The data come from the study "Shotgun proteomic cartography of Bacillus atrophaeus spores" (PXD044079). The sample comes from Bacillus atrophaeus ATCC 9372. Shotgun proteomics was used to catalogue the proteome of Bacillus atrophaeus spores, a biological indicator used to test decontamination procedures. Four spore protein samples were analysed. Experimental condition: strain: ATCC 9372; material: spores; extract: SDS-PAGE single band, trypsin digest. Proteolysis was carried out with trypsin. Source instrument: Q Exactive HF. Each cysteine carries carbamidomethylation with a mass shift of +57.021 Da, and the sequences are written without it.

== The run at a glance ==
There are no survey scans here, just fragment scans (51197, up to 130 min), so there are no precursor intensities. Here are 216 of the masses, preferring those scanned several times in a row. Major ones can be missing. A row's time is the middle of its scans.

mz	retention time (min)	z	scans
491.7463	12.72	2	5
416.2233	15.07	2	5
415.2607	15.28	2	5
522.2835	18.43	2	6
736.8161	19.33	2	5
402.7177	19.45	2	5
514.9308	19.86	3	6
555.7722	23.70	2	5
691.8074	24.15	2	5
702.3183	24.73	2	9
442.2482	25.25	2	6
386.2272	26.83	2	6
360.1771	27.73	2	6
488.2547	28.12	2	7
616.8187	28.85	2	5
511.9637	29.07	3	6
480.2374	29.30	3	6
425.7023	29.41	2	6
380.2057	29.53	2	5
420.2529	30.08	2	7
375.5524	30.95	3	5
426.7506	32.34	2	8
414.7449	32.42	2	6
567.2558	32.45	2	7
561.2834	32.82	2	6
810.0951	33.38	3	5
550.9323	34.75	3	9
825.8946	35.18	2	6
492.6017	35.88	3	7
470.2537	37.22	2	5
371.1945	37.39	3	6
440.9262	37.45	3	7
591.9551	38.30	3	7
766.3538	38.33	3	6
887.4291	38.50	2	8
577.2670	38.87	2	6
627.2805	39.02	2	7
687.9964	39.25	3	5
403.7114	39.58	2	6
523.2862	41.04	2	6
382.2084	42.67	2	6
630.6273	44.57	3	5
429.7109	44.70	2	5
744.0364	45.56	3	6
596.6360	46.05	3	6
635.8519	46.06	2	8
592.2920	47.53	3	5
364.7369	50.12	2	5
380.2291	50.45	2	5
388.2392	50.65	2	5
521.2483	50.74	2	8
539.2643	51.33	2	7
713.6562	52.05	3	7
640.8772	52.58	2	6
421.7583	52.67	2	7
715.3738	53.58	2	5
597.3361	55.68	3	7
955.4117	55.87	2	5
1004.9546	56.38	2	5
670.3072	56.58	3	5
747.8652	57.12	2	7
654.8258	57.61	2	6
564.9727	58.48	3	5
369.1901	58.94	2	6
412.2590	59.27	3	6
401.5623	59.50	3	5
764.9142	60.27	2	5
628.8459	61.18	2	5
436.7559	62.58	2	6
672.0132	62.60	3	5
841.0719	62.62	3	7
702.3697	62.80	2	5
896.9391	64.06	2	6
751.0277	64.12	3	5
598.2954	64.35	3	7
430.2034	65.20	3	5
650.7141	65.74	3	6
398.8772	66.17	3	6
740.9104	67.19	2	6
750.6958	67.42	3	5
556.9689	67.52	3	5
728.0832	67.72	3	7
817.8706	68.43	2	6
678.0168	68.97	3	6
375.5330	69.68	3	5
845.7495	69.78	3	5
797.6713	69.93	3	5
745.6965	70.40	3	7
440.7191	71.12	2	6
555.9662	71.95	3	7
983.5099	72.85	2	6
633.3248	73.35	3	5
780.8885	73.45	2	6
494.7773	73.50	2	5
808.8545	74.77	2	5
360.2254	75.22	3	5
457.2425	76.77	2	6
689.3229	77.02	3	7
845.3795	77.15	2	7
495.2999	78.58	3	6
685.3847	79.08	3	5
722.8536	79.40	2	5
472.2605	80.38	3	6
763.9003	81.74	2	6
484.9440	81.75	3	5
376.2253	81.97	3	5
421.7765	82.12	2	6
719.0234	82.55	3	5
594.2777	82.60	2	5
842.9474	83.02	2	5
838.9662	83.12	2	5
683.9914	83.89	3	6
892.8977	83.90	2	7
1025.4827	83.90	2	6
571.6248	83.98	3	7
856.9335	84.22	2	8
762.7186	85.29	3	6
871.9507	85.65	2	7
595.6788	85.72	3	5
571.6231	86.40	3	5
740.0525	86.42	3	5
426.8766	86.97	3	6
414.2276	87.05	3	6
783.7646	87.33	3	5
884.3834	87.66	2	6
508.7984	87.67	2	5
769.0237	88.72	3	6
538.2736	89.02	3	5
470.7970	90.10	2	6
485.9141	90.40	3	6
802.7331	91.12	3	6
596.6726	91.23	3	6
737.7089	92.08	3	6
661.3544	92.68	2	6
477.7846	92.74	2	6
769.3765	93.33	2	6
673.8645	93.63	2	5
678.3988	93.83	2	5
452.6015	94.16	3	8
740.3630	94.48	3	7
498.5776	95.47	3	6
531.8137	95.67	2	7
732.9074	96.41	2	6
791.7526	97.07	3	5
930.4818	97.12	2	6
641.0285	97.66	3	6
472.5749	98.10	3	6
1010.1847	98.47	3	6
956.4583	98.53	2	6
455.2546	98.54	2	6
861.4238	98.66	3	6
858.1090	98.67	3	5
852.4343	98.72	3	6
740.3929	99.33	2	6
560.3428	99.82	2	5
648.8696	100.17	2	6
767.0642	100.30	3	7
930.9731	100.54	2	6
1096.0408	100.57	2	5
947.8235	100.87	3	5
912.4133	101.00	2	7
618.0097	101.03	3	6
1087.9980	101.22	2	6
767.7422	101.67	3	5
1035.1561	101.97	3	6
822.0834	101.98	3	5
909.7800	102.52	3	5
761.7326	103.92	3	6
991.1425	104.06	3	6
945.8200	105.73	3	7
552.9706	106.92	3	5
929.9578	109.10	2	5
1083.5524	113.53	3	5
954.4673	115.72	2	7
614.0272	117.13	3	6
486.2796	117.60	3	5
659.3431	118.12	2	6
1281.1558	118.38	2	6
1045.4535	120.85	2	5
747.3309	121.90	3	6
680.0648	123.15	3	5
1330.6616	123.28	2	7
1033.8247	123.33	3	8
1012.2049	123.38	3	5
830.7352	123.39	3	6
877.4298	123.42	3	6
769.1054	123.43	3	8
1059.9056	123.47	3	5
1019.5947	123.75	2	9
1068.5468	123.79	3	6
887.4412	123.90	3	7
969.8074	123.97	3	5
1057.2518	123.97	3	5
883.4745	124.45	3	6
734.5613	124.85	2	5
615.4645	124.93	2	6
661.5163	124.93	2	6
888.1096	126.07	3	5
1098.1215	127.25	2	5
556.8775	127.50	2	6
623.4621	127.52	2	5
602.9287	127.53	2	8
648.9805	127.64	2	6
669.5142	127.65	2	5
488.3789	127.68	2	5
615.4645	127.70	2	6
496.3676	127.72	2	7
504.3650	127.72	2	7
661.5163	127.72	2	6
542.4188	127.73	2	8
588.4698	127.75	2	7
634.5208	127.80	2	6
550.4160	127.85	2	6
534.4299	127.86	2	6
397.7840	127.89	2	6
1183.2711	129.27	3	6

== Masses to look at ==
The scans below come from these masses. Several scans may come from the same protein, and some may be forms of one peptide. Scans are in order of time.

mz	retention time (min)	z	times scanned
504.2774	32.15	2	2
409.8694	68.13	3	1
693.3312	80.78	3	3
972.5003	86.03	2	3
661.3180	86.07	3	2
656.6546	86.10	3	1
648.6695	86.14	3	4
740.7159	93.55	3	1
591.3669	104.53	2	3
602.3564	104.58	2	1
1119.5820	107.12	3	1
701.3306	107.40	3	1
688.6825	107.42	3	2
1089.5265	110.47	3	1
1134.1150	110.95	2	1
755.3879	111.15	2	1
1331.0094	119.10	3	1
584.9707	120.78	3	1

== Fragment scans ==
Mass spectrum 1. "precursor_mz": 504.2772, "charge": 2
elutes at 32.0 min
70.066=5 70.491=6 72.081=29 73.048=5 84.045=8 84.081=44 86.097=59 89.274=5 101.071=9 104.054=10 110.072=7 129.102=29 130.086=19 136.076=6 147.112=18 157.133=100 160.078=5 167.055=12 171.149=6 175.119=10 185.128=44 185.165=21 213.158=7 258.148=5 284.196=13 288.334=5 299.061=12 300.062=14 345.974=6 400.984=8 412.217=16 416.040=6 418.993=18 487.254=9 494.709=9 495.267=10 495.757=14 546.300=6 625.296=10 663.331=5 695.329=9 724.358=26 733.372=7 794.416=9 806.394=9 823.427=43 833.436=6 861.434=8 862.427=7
Call: AIVVQEAQK, carrying a sodium ion in place of a proton (+21.982 Da) at an undetermined site, 90%
Protein: Pyruvate dehydrogenase (E1 subunit beta) (BATR1942_05065, A0ABN3ZBK5)
Annotated peaks: Imm-V (72.081) | Imm-Q-NH3 (84.045) | Imm-K-NH3 (84.081) | Imm-L/I (86.097) | Imm-Q (101.071) | y1-H2O (129.102) | y1-NH3 (130.086) | y1 (147.112) | a2 (157.133) | b2 (185.128) | internal IV-CO (185.165) | internal IV (213.158) | b3 (284.196) | y7²⁺ (412.217) | prec-H2O²⁺ (495.267) | y5 (625.296) | y6 (724.358) | y7-NH3 (806.394) | y7 (823.427) | b8 (861.434)

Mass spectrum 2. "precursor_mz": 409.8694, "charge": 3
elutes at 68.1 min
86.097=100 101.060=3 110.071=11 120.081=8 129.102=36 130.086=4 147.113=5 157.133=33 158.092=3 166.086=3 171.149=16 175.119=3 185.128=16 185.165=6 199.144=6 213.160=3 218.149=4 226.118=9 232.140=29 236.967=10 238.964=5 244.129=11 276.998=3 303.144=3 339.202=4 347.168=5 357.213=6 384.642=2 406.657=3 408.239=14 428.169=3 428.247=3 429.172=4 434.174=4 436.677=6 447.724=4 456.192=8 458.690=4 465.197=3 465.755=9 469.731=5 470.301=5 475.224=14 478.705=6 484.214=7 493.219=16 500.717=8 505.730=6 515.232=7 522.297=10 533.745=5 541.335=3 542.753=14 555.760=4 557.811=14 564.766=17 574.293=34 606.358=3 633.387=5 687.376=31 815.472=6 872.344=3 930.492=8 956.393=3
Call: VVIPSTPYDAK with a calcium ion in place of two protons (+37.947 Da); the site is not settled, 65%
Protein: Pyruvate dehydrogenase (E1 subunit beta) (BATR1942_05065, A0ABN3ZBK5), if the peptide is right
Annotated peaks: Imm-L/I (86.097) | y1-H2O (129.102) | y1-NH3 (130.086) | y1 (147.113) | a2 (171.149) | b2 (199.144) | y2 (218.149) | y8²⁺ (458.690) | y9²⁺ (515.232) | y10-H2O²⁺ (555.760) | y10²⁺ (564.766)

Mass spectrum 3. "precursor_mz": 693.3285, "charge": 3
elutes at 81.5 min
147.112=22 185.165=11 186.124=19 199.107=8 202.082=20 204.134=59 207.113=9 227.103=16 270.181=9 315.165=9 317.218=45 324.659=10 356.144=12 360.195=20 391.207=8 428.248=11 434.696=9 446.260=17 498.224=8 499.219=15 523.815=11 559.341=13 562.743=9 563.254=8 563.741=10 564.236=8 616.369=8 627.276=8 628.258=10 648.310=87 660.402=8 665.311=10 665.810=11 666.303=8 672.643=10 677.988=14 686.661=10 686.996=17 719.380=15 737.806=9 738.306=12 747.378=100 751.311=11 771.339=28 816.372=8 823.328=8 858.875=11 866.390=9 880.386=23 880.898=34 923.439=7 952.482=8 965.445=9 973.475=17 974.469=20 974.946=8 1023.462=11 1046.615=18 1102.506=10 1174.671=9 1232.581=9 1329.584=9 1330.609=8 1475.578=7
Call: SFRQEVPEEEYTIELGK, carrying an aluminium ion in place of three protons (+23.958 Da) at an undetermined site, 90%
Protein: Pyruvate dehydrogenase (E1 subunit beta) (BATR1942_05065, A0ABN3ZBK5)
Annotated peaks: y1 (147.112) | y2-H2O (186.124) | internal PE-CO (199.107) | y2 (204.134) | a2 (207.113) | internal PE (227.103) | y3 (317.218) | b5²⁺ (324.659) | b3 (391.207) | y4-H2O (428.248) | y4 (446.260) | y5 (559.341) | b9²⁺ (563.741) | b10²⁺ (628.258) | b5 (648.310) | y6 (660.402) | y11²⁺ (666.303) | a6 (719.380) | b6 (747.378) | b12-H2O²⁺ (751.311) | y13-H2O²⁺ (771.339) | y8 (952.482) | b8 (973.475)

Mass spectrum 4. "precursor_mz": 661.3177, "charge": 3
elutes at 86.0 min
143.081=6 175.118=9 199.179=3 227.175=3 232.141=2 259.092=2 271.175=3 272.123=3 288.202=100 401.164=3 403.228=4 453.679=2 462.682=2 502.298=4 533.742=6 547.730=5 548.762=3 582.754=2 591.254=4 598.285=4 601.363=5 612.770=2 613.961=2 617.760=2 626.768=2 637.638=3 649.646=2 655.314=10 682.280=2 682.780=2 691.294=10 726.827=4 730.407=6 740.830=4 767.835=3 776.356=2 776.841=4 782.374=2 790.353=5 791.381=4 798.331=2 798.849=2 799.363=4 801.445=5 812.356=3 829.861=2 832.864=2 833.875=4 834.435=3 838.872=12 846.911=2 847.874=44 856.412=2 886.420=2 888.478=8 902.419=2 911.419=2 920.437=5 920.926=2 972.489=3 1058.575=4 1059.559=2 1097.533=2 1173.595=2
Call: AAEELEKDGISAEVVDLR with a calcium ion in place of two protons (+37.947 Da) (unlocalised), 90%
Protein: Pyruvate dehydrogenase (E1 subunit beta) (BATR1942_05065, A0ABN3ZBK5)
Annotated peaks: b2 (143.081) | y1 (175.118) | internal EE (259.092) | y2-NH3 (271.175) | b3 (272.123) | y2 (288.202) | b4 (401.164) | y3 (403.228) | b8-H2O²⁺ (453.679) | b8²⁺ (462.682) | y4 (502.298) | b10²⁺ (547.730) | b11²⁺ (591.254) | y5 (601.363) | y16³⁺ (613.961) | b12-H2O²⁺ (617.760) | b12²⁺ (626.768) | y17³⁺ (637.638) | prec-H2O³⁺ (655.314) | b13-H2O²⁺ (682.280) | b13-NH3²⁺ (682.780) | b13²⁺ (691.294) | y6 (730.407) | b14²⁺ (740.830) | y14-H2O²⁺ (782.374) | b15²⁺ (790.353) | y14²⁺ (791.381) | y7 (801.445) | b16-H2O²⁺ (838.872) | y15-H2O²⁺ (846.911) | b16²⁺ (847.874) | y8 (888.478) | y16-H2O²⁺ (911.419) | y16²⁺ (920.437) | y10 (1058.575)

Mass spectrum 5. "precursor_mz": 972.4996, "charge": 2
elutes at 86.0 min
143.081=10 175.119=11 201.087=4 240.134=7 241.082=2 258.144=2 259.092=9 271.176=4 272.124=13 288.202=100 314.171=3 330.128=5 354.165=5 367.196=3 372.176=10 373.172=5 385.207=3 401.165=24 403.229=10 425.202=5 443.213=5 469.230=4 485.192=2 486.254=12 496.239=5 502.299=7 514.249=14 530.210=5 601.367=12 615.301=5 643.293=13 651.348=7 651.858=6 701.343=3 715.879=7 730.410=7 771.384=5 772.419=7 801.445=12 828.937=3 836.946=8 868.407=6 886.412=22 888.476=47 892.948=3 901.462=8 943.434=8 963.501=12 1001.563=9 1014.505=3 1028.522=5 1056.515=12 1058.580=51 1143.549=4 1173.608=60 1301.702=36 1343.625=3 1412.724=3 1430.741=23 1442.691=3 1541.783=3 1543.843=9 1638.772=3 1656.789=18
Against scan 4, this peptide measures about 37.95 Da lighter. Recurring here: that scan's y2, y3, y4, y5, y6, y7, y8 and y10. Moved by the same mass, divided by the ion's charge: scan 4's y14²⁺ to 772.419, y16²⁺ to 901.462.
Call: AAEELEKDGISAEVVDLR, 99%
Protein: Pyruvate dehydrogenase (E1 subunit beta) (BATR1942_05065, A0ABN3ZBK5)
Annotated peaks: b2 (143.081) | y1 (175.119) | internal AE (201.087) | internal EK-H2O (240.134) | internal EE-H2O (241.082) | internal EK (258.144) | internal EE (259.092) | y2-NH3 (271.176) | b3 (272.124) | y2 (288.202) | internal VVD (314.171) | internal AEE (330.128) | internal EEL-H2O (354.165) | internal EEL (372.176) | a4 (373.172) | b4 (401.165) | y3 (403.229) | internal AEEL (443.213) | a5 (486.254) | b5-H2O (496.239) | y4 (502.299) | b5 (514.249) | y5 (601.367) | a6 (615.301) | b6 (643.293) | y12²⁺ (651.348) | y13²⁺ (715.879) | y6 (730.410) | b7 (771.384) | y14²⁺ (772.419) | y7 (801.445) | y15²⁺ (836.946) | b8-H2O (868.407) | b8 (886.412) | y8 (888.476) | y16-NH3²⁺ (892.948) | y16²⁺ (901.462) | b9 (943.434) | prec-H2O²⁺ (963.501) | y9 (1001.563) | a10 (1028.522) | b10 (1056.515) | y10 (1058.580) | b11 (1143.549) | y11 (1173.608) | y12 (1301.702) | b13 (1343.625) | y13-H2O (1412.724) | y13 (1430.741) | b14 (1442.691) | b15 (1541.783) | y14 (1543.843) | b16-H2O (1638.772) | b16 (1656.789)

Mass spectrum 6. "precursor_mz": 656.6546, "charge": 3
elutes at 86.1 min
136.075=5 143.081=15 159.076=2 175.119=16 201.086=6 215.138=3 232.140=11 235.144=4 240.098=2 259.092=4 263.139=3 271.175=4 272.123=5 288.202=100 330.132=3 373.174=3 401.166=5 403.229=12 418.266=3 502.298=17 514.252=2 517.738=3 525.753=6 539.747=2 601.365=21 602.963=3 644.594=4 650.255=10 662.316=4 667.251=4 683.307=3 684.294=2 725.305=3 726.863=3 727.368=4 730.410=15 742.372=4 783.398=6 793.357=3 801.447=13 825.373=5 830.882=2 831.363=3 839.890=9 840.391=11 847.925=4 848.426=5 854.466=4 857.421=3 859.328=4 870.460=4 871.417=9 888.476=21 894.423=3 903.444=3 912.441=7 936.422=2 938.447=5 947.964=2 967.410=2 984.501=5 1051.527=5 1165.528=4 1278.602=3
Relative to scan 5, the neutral mass is about 23.96 Da heavier. The peaks in common include that scan's y1, y2, y3, y4, y5, y6, y7 and y8. Moved by the same mass: that scan's b6 to 667.251.
Call: AAEELEKDGISAEVVDLR plus an aluminium ion in place of three protons (+23.958 Da), site not determined, 90%
Protein: Pyruvate dehydrogenase (E1 subunit beta) (BATR1942_05065, A0ABN3ZBK5)
Annotated peaks: b2 (143.081) | internal SA (159.076) | y1 (175.119) | internal AE (201.086) | internal EE (259.092) | y2-NH3 (271.175) | b3 (272.123) | y2 (288.202) | internal AEE (330.132) | a4 (373.174) | b4 (401.166) | y3 (403.229) | y4 (502.298) | b5 (514.252) | y5 (601.365) | b6 (667.251) | b13²⁺ (684.294) | y6 (730.410) | y7 (801.447) | y8-H2O (870.460) | y8 (888.476)

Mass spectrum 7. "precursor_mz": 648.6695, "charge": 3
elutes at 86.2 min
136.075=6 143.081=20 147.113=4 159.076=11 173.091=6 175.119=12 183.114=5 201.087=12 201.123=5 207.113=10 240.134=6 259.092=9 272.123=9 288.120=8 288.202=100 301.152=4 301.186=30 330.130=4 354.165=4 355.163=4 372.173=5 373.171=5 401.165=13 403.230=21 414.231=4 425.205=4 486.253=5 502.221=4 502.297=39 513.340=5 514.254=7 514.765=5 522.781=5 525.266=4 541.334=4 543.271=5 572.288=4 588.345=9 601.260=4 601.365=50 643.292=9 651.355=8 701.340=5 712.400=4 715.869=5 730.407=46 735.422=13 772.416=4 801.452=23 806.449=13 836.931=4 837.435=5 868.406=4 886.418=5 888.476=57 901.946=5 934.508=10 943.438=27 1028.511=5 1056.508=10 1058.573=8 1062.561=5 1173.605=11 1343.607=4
Same neutral mass as scan 5, at another charge and at about the same time. Shared peaks include that scan's y7, y8, y10, y11, y12²⁺, y13²⁺, y14²⁺ and y15²⁺.
Call: AAEELEKDGISAEVVDLR, 99%
Protein: Pyruvate dehydrogenase (E1 subunit beta) (BATR1942_05065, A0ABN3ZBK5)
Annotated peaks: b2 (143.081) | internal SA (159.076) | internal AE-CO (173.091) | y1 (175.119) | internal IS-H2O (183.114) | internal AE (201.087) | internal IS (201.123) | internal EE (259.092) | b3 (272.123) | internal SAE (288.120) | y2 (288.202) | internal KDG (301.152) | y5²⁺ (301.186) | internal AEE (330.130) | internal EEL-H2O (354.165) | internal EEL (372.173) | a4 (373.171) | b4 (401.165) | y3 (403.230) | internal KDGI (414.231) | a5 (486.253) | y4 (502.297) | b5 (514.254) | b11²⁺ (572.288) | y5 (601.365) | b6 (643.292) | y12²⁺ (651.355) | y6-H2O (712.400) | y13²⁺ (715.869) | y6 (730.407) | y14²⁺ (772.416) | y7 (801.452) | y15²⁺ (836.931) | y15²⁺ 13C (837.435) | b8-H2O (868.406) | b8 (886.418) | y8 (888.476) | b9 (943.438) | b10 (1056.508) | y10 (1058.573) | y11 (1173.605)

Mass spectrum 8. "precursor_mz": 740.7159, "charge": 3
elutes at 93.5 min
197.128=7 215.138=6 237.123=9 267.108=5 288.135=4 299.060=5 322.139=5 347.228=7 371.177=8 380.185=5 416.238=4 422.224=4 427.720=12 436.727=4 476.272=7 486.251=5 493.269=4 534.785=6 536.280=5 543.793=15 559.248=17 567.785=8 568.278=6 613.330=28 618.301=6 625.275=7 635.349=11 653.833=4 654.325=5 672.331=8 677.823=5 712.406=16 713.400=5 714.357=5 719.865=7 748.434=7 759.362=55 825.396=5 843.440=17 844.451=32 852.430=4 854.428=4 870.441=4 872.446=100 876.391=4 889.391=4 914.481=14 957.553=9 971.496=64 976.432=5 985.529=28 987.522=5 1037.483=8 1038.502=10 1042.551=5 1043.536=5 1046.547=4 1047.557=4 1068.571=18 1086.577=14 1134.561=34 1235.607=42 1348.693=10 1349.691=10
Call: REGTDLSIITYGAMVHESLK, 99%
Protein: Pyruvate dehydrogenase (E1 subunit beta) (BATR1942_05065, A0ABN3ZBK5)
Annotated peaks: internal IT-H2O (197.128) | internal IT (215.138) | internal HE (267.108) | internal TYG (322.139) | y3 (347.228) | b7-H2O²⁺ (371.177) | b7²⁺ (380.185) | y7²⁺ (422.224) | b8-H2O²⁺ (427.720) | b8²⁺ (436.727) | y4 (476.272) | y9²⁺ (486.251) | b9²⁺ (493.269) | b10-H2O²⁺ (534.785) | b10²⁺ (543.793) | b5 (559.248) | y10²⁺ (567.785) | y5 (613.330) | b12²⁺ (653.833) | b6-H2O (654.325) | b6 (672.331) | y6 (712.406) | b7 (759.362) | y7 (843.440) | a8 (844.451) | b8 (872.446) | y8 (914.481) | y9 (971.496) | b9 (985.529) | b10-H2O (1068.571) | b10 (1086.577) | y10 (1134.561) | y11 (1235.607) | y12 (1348.693) | y12 13C (1349.691)

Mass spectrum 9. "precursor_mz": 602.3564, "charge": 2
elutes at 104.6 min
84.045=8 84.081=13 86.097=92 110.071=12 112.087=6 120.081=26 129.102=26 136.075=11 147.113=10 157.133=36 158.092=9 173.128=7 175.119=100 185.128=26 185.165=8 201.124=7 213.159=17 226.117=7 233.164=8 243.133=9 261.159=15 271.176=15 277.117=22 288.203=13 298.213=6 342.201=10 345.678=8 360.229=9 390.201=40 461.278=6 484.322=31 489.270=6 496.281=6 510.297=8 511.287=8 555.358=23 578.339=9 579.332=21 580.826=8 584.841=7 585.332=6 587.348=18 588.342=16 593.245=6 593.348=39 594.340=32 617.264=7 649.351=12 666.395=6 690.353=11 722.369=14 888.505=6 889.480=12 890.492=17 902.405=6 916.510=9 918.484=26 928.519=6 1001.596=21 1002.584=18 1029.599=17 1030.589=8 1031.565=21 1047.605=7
Call: AILSLEAPVLR plus a sodium ion in place of a proton (+21.982 Da), site not determined, 90%
Protein: Pyruvate dehydrogenase (E1 subunit beta) (BATR1942_05065, A0ABN3ZBK5)
Annotated peaks: Imm-L/I (86.097) | Imm-R-NH3 (112.087) | a2 (157.133) | y1-NH3 (158.092) | internal LS-CO (173.128) | y1 (175.119) | b2 (185.128) | internal VL-CO (185.165) | internal LS (201.124) | internal VL (213.159) | y2-NH3 (271.176) | y2 (288.203) | b3 (298.213) | y4 (484.322) | y9²⁺ (510.297) | y5 (555.358) | prec-H2O²⁺ (593.348) | b6 (649.351) | y8-NH3 (889.480) | b9 (916.510) | a10 (1001.596) | b10 (1029.599)

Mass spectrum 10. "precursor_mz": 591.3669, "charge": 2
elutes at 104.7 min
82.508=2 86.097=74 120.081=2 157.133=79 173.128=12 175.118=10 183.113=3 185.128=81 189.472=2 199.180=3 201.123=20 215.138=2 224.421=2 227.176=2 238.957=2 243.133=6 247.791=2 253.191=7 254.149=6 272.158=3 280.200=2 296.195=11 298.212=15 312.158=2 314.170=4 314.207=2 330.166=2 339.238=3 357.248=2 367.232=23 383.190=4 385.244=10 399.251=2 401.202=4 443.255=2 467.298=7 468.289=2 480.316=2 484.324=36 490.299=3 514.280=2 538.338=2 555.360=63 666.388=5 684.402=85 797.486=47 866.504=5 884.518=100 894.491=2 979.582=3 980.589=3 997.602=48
Relative to scan 9, this peptide measures about 21.98 Da lighter. Recurring here: that scan's b2, b3, y1, y4 and y5.
Call: AILSLEAPVLR, 99%
Protein: Pyruvate dehydrogenase (E1 subunit beta) (BATR1942_05065, A0ABN3ZBK5)
Annotated peaks: Imm-L/I (86.097) | a2 (157.133) | internal LS-CO (173.128) | y1 (175.118) | internal LS-H2O (183.113) | b2 (185.128) | internal IL-CO (199.180) | internal LS (201.123) | internal LE-CO (215.138) | internal IL (227.176) | internal LE (243.133) | b3-H2O (280.200) | internal ILS-H2O (296.195) | b3 (298.212) | internal LEA (314.170) | internal ILS (314.207) | internal SLE (330.166) | a4 (357.248) | b4-H2O (367.232) | b4 (385.244) | y7²⁺ (399.251) | internal SLEA (401.202) | y4-NH3 (467.298) | b5-H2O (480.316) | y4 (484.324) | y9-H2O²⁺ (490.299) | y5-NH3 (538.338) | y5 (555.360) | y6-H2O (666.388) | y6 (684.402) | y7 (797.486) | y8-H2O (866.504) | y8 (884.518) | y9-H2O (979.582) | y9-H2O 13C (980.589) | y9 (997.602)

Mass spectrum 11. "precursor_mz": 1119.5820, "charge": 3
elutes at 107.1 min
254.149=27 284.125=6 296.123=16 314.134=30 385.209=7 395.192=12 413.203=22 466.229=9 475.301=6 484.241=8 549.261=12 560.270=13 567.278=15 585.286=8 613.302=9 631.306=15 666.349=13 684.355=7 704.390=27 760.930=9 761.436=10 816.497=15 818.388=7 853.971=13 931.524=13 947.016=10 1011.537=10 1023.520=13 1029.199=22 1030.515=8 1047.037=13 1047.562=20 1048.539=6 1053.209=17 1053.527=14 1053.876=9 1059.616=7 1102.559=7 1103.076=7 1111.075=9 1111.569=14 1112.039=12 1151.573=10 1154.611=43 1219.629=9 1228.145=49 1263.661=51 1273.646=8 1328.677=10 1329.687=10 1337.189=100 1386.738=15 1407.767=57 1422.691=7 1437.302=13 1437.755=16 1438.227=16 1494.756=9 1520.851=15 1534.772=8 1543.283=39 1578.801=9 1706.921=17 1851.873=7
Call: VTAPDTVFAFSQAESVWLPNHKDVLETARK, 99%
Protein: Pyruvate dehydrogenase (E1 subunit beta) (BATR1942_05065, A0ABN3ZBK5)
Annotated peaks: b3-H2O (254.149) | internal APD (284.125) | internal PDT-H2O (296.123) | internal PDT (314.134) | internal PDTV (413.203) | b5-H2O (466.229) | y4 (475.301) | b5 (484.241) | internal PDTVF (560.270) | b6-H2O (567.278) | b6 (585.286) | internal PDTVFA (631.306) | b7-H2O (666.349) | b7 (684.355) | y12²⁺ (704.390) | y13²⁺ (760.930) | y13²⁺ 13C (761.436) | y7 (816.497) | y14²⁺ (853.971) | y8 (931.524) | y16²⁺ (947.016) | y17²⁺ (1011.537) | y27³⁺ (1029.199) | y9 (1059.616) | y19-NH3²⁺ (1102.559) | y19²⁺ (1111.075) | y19²⁺ 13C (1111.569) | y20²⁺ (1154.611) | y21-NH3²⁺ (1219.629) | y21²⁺ (1228.145) | y22²⁺ (1263.661) | y23-NH3²⁺ (1328.677) | y23²⁺ (1337.189) | y24²⁺ (1386.738) | y12 (1407.767) | y26²⁺ (1494.756) | y13 (1520.851) | y27-NH3²⁺ (1534.772) | y27²⁺ (1543.283) | y28²⁺ (1578.801) | y14 (1706.921)

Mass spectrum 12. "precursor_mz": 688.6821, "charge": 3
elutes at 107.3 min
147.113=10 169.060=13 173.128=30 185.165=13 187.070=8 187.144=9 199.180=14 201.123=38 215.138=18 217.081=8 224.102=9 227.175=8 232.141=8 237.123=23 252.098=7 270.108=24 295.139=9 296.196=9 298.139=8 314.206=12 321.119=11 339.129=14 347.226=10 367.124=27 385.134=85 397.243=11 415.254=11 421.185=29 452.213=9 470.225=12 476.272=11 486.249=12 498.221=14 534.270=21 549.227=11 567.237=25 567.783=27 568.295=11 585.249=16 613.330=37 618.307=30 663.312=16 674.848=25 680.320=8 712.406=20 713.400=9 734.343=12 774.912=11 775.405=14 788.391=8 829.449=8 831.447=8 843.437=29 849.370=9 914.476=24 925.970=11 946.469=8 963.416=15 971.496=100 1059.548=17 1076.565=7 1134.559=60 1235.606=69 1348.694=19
Relative to scan 8, the neutral mass is about 156.10 Da lighter. Recurring here: scan 8's y7, y8, y9, y9²⁺, y10, y10²⁺, y11 and y12.
Call: EGTDLSIITYGAMVHESLK, 99%
Protein: Pyruvate dehydrogenase (E1 subunit beta) (BATR1942_05065, A0ABN3ZBK5)
Annotated peaks: y1 (147.113) | b2-H2O (169.060) | internal LS-CO (173.128) | b2 (187.070) | internal IT-CO (187.144) | internal II-CO (199.180) | internal LS (201.123) | internal IT (215.138) | internal TD (217.081) | internal II (227.175) | b3-H2O (270.108) | internal LSI-H2O (296.196) | internal LSI (314.206) | y3 (347.226) | b4-H2O (385.134) | internal SIIT (415.254) | y4 (476.272) | y9²⁺ (486.249) | b5-H2O (498.221) | y10²⁺ (567.783) | b6-H2O (585.249) | y5 (613.330) | y11²⁺ (618.307) | y12²⁺ (674.848) | y6 (712.406) | y14²⁺ (774.912) | y15²⁺ (831.447) | y7 (843.437) | y8 (914.476) | y9 (971.496) | y10 (1134.559) | y11 (1235.606) | y12 (1348.694)

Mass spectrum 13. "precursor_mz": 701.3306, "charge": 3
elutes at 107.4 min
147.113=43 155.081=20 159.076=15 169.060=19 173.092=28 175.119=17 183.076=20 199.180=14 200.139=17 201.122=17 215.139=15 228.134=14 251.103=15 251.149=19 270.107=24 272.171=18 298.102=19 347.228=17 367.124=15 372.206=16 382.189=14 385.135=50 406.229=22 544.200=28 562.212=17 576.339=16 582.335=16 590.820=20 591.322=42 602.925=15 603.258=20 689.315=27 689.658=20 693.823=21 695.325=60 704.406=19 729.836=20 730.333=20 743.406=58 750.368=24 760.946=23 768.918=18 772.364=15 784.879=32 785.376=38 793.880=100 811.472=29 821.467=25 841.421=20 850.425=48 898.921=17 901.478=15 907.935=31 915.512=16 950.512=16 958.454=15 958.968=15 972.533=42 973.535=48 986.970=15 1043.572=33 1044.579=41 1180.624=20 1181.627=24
Compared with scan 12, this peptide measures about 37.95 Da heavier. Recurring here: scan 12's y1 and y3. Shifted by that mass, divided by the ion's charge: scan 12's y12²⁺ to 693.823, y14²⁺ to 793.880, y15²⁺ to 850.425.
Call: EGTDLSIITYGAMVHESLK plus a calcium ion in place of two protons (+37.947 Da), site not determined, 90%
Protein: Pyruvate dehydrogenase (E1 subunit beta) (BATR1942_05065, A0ABN3ZBK5)
Annotated peaks: y1 (147.113) | a2 (159.076) | b2-H2O (169.060) | b3-H2O (270.107) | y3 (347.228) | b4-H2O (385.135) | b6 (603.258) | y12²⁺ (693.823) | prec-H2O³⁺ (695.325) | y13²⁺ (750.368) | y14-H2O²⁺ (784.879) | y14-H2O²⁺ 13C (785.376) | y14²⁺ (793.880) | y15-H2O²⁺ (841.421) | y15²⁺ (850.425) | y16²⁺ (907.935) | y17²⁺ (958.454) | y18²⁺ (986.970)

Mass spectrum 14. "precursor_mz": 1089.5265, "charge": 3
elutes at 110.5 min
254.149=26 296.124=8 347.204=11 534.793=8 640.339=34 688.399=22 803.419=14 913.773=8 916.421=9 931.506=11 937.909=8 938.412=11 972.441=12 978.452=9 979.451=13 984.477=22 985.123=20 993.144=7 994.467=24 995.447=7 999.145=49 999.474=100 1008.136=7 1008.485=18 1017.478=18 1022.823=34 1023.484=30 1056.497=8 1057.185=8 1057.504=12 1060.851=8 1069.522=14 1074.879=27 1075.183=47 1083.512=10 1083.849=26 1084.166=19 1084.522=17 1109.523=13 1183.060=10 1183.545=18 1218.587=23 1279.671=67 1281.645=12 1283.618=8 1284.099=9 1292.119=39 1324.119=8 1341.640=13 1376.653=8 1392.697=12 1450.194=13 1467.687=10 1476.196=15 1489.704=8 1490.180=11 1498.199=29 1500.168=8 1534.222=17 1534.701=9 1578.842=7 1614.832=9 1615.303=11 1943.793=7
Call: VTAPDTVFAFSQAESVWLPNHKDVLETAR + a calcium ion in place of two protons (+37.947 Da) (site open), 40%
Protein: Pyruvate dehydrogenase (E1 subunit beta) (BATR1942_05065, A0ABN3ZBK5), if the peptide is right
Annotated peaks: b3-H2O (254.149) | y3 (347.204) | y9²⁺ (534.793) | y11²⁺ (640.339) | y6 (688.399) | y7 (803.419) | y8 (931.506) | y26³⁺ (999.145) | y26³⁺ 13C (999.474) | y27³⁺ (1022.823) | y28³⁺ (1056.497) | y18-NH3²⁺ (1057.504) | prec-H2O³⁺ (1083.512) | prec-NH3³⁺ (1083.849) | y19²⁺ (1109.523) | y20²⁺ (1183.060) | y21²⁺ (1218.587) | y11 (1279.671) | y22-NH3²⁺ (1283.618) | y22²⁺ (1292.119) | y23²⁺ (1341.640) | y26-NH3²⁺ (1489.704) | y26²⁺ (1498.199) | y13 (1578.842)

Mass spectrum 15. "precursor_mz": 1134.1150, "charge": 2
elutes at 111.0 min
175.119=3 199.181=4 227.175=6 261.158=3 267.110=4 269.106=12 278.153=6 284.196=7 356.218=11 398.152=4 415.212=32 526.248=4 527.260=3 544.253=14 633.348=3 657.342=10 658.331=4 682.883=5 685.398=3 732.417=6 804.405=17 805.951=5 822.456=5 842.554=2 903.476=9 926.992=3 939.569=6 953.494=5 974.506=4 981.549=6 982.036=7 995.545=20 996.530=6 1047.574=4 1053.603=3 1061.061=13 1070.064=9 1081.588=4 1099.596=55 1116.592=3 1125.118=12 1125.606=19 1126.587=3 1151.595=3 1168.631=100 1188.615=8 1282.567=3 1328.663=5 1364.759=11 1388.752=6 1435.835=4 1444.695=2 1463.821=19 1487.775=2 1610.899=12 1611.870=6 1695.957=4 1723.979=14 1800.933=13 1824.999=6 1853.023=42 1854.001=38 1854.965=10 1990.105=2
Call: GLLISAIRDNDPVVFLEHMK, 99%
Protein: Pyruvate dehydrogenase (E1 subunit beta) (BATR1942_05065, A0ABN3ZBK5)
Annotated peaks: internal LL-CO (199.181) | internal LL (227.175) | internal FL (261.158) | internal EH (267.110) | internal HM (269.106) | y2 (278.153) | b3 (284.196) | internal EHM (398.152) | y3 (415.212) | y4-H2O (526.248) | internal FLEH (527.260) | y4 (544.253) | b12²⁺ (633.348) | y5 (657.342) | b13²⁺ (682.883) | internal PVVFLE (685.398) | b14²⁺ (732.417) | y6 (804.405) | b15²⁺ (805.951) | y7 (903.476) | b9 (939.569) | b18²⁺ (995.545) | b10 (1053.603) | b19²⁺ (1061.061) | y9-H2O (1081.588) | y9 (1099.596) | prec-H2O²⁺ (1125.118) | prec-NH3²⁺ (1125.606) | b11-NH3 (1151.595) | b11 (1168.631) | y11 (1328.663) | b13 (1364.759) | a14 (1435.835) | b14 (1463.821) | b15 (1610.899) | b16 (1723.979) | b17 (1853.023) | b18 (1990.105)

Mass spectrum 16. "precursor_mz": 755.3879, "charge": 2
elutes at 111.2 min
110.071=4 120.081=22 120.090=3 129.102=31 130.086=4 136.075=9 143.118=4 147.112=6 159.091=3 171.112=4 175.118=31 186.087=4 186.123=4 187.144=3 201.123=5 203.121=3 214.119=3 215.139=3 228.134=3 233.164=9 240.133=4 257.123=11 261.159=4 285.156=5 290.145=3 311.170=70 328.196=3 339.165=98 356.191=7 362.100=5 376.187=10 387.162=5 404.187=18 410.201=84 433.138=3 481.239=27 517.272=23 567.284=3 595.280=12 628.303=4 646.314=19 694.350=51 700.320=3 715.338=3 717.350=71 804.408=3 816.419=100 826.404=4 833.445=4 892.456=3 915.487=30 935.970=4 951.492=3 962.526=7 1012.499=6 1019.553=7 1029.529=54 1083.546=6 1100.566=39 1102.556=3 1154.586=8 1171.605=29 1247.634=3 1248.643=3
Call: (pyro)-QAGVAANVVAEINDR, 99%
Protein: Pyruvate dehydrogenase (E1 subunit beta) (BATR1942_05065, A0ABN3ZBK5)
Annotated peaks: internal VA-CO (143.118) | internal VA (171.112) | y1 (175.118) | internal AN (186.087) | internal NV-CO (186.123) | internal NV (214.119) | internal IN (228.134) | internal AAN (257.123) | internal ANV (285.156) | y2 (290.145) | a4 (311.170) | b4 (339.165) | internal VAAN (356.191) | y3-NH3 (387.162) | y3 (404.187) | b5 (410.201) | b6 (481.239) | y4 (517.272) | a7 (567.284) | b7 (595.280) | y5-H2O (628.303) | y5 (646.314) | b8 (694.350) | y6-NH3 (700.320) | y6 (717.350) | y7 (816.419) | y8 (915.487) | y9-NH3 (1012.499) | y9 (1029.529) | y10-NH3 (1083.546) | y10 (1100.566) | y11-NH3 (1154.586) | y11 (1171.605)

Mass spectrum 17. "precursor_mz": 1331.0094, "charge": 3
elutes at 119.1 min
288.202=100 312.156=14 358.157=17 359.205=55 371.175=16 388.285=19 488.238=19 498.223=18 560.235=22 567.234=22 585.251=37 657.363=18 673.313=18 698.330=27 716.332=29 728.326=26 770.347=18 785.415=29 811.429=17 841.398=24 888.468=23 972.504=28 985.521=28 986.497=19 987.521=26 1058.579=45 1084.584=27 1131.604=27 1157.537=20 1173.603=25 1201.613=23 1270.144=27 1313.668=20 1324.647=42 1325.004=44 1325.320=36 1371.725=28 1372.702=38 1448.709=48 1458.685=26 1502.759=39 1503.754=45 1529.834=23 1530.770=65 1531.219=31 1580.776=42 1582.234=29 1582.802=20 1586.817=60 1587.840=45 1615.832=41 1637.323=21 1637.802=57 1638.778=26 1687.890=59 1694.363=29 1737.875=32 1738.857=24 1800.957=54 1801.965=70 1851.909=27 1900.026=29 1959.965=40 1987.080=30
Call: EGTDLSIITYGAMVHESLKAAEELEKDGISAEVVDLR picked at isotope +2, 60%
Protein: Pyruvate dehydrogenase (E1 subunit beta) (BATR1942_05065, A0ABN3ZBK5), if the peptide is right
Annotated peaks: y2 (288.202) | b5-H2O (498.223) | b6-H2O (585.251) | b7-H2O (698.330) | b7 (716.332) | b8-H2O (811.429) | y8 (888.468) | y18²⁺ (972.504) | y10 (1058.579) | y20-NH3²⁺ (1084.584) | y11 (1173.603) | prec-NH3³⁺ (1324.647) | y27²⁺ (1448.709) | y29²⁺ (1580.776) | y30²⁺ (1637.323)

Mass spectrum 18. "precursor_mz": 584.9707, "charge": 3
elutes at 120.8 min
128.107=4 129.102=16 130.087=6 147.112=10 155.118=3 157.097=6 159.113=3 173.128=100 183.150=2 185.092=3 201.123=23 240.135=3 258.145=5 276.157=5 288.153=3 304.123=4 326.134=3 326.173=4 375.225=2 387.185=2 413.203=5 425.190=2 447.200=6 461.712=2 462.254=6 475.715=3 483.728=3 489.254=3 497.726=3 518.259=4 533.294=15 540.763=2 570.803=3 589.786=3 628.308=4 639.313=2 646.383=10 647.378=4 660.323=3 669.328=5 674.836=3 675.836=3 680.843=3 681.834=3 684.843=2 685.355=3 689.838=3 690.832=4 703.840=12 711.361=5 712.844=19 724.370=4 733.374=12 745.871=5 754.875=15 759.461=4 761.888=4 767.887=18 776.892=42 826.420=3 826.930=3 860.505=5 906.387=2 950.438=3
Call: TVSPLDIETIIASVEK, carrying a calcium ion in place of two protons (+37.947 Da) at an undetermined site, 90%
Protein: Pyruvate dehydrogenase (E1 subunit beta) (BATR1942_05065, A0ABN3ZBK5)
Annotated peaks: y1-H2O (129.102) | y1-NH3 (130.087) | y1 (147.112) | internal SP-CO (157.097) | a2 (173.128) | internal SP (185.092) | b2 (201.123) | y2-H2O (258.145) | y2 (276.157) | b3 (288.153) | internal PLD (326.173) | y3 (375.225) | internal ASVE (387.185) | internal SPLD (413.203) | y4 (462.254) | y13³⁺ (489.254) | y5 (533.294) | y10²⁺ (570.803) | y11²⁺ (628.308) | y6 (646.383) | y12-H2O²⁺ (675.836) | y12²⁺ (684.843) | y13-H2O²⁺ (724.370) | y13²⁺ (733.374) | y7 (759.461) | y14-H2O²⁺ (767.887) | y14²⁺ (776.892) | y15²⁺ (826.420) | y8 (860.505)

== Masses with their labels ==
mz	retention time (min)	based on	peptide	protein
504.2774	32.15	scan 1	AIVVQEAQK plus a sodium ion in place of a proton (+21.982 Da), site not determined	Pyruvate dehydrogenase (E1 subunit beta) (A0ABN3ZBK5)
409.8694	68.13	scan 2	VVIPSTPYDAK, carrying a calcium ion in place of two protons (+37.947 Da) at an undetermined site (uncertain)	Pyruvate dehydrogenase (E1 subunit beta) (A0ABN3ZBK5), if the peptide is right
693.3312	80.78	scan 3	SFRQEVPEEEYTIELGK with an aluminium ion in place of three protons (+23.958 Da) (unlocalised)	Pyruvate dehydrogenase (E1 subunit beta) (A0ABN3ZBK5)
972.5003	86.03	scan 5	AAEELEKDGISAEVVDLR	Pyruvate dehydrogenase (E1 subunit beta) (A0ABN3ZBK5)
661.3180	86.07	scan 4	AAEELEKDGISAEVVDLR, carrying a calcium ion in place of two protons (+37.947 Da) at an undetermined site	Pyruvate dehydrogenase (E1 subunit beta) (A0ABN3ZBK5)
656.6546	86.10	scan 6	AAEELEKDGISAEVVDLR and an aluminium ion in place of three protons (+23.958 Da), position not fixed by the fragments	Pyruvate dehydrogenase (E1 subunit beta) (A0ABN3ZBK5)
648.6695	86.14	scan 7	AAEELEKDGISAEVVDLR	Pyruvate dehydrogenase (E1 subunit beta) (A0ABN3ZBK5)
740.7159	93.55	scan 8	REGTDLSIITYGAMVHESLK	Pyruvate dehydrogenase (E1 subunit beta) (A0ABN3ZBK5)
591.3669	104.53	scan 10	AILSLEAPVLR	Pyruvate dehydrogenase (E1 subunit beta) (A0ABN3ZBK5)
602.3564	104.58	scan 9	AILSLEAPVLR and a sodium ion in place of a proton (+21.982 Da), position not fixed by the fragments	Pyruvate dehydrogenase (E1 subunit beta) (A0ABN3ZBK5)
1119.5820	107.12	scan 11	VTAPDTVFAFSQAESVWLPNHKDVLETARK	Pyruvate dehydrogenase (E1 subunit beta) (A0ABN3ZBK5)
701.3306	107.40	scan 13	EGTDLSIITYGAMVHESLK with a calcium ion in place of two protons (+37.947 Da) (unlocalised)	Pyruvate dehydrogenase (E1 subunit beta) (A0ABN3ZBK5)
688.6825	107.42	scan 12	EGTDLSIITYGAMVHESLK	Pyruvate dehydrogenase (E1 subunit beta) (A0ABN3ZBK5)
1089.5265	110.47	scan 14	VTAPDTVFAFSQAESVWLPNHKDVLETAR, carrying a calcium ion in place of two protons (+37.947 Da) at an undetermined site (only a guess)	Pyruvate dehydrogenase (E1 subunit beta) (A0ABN3ZBK5), if the peptide is right
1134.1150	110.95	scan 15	GLLISAIRDNDPVVFLEHMK	Pyruvate dehydrogenase (E1 subunit beta) (A0ABN3ZBK5)
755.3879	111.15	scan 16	(pyro)-QAGVAANVVAEINDR	Pyruvate dehydrogenase (E1 subunit beta) (A0ABN3ZBK5)
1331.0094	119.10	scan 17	EGTDLSIITYGAMVHESLKAAEELEKDGISAEVVDLR picked at isotope +2 (uncertain)	Pyruvate dehydrogenase (E1 subunit beta) (A0ABN3ZBK5), if the peptide is right
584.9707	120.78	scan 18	TVSPLDIETIIASVEK with a calcium ion in place of two protons (+37.947 Da); the site is not settled	Pyruvate dehydrogenase (E1 subunit beta) (A0ABN3ZBK5)

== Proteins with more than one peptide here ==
- Scans 1, 3, 4, 5, 6, 7, 8, 9, 10, 11, 12, 13, 15, 16 and 18: 10 peptides of Pyruvate dehydrogenase (E1 subunit beta) (BATR1942_05065, A0ABN3ZBK5). These scans cover residues 156-175, 179-195, 200-253 and 257-321 of its 325 residues. Scans 2, 14 and 17 may belong here too.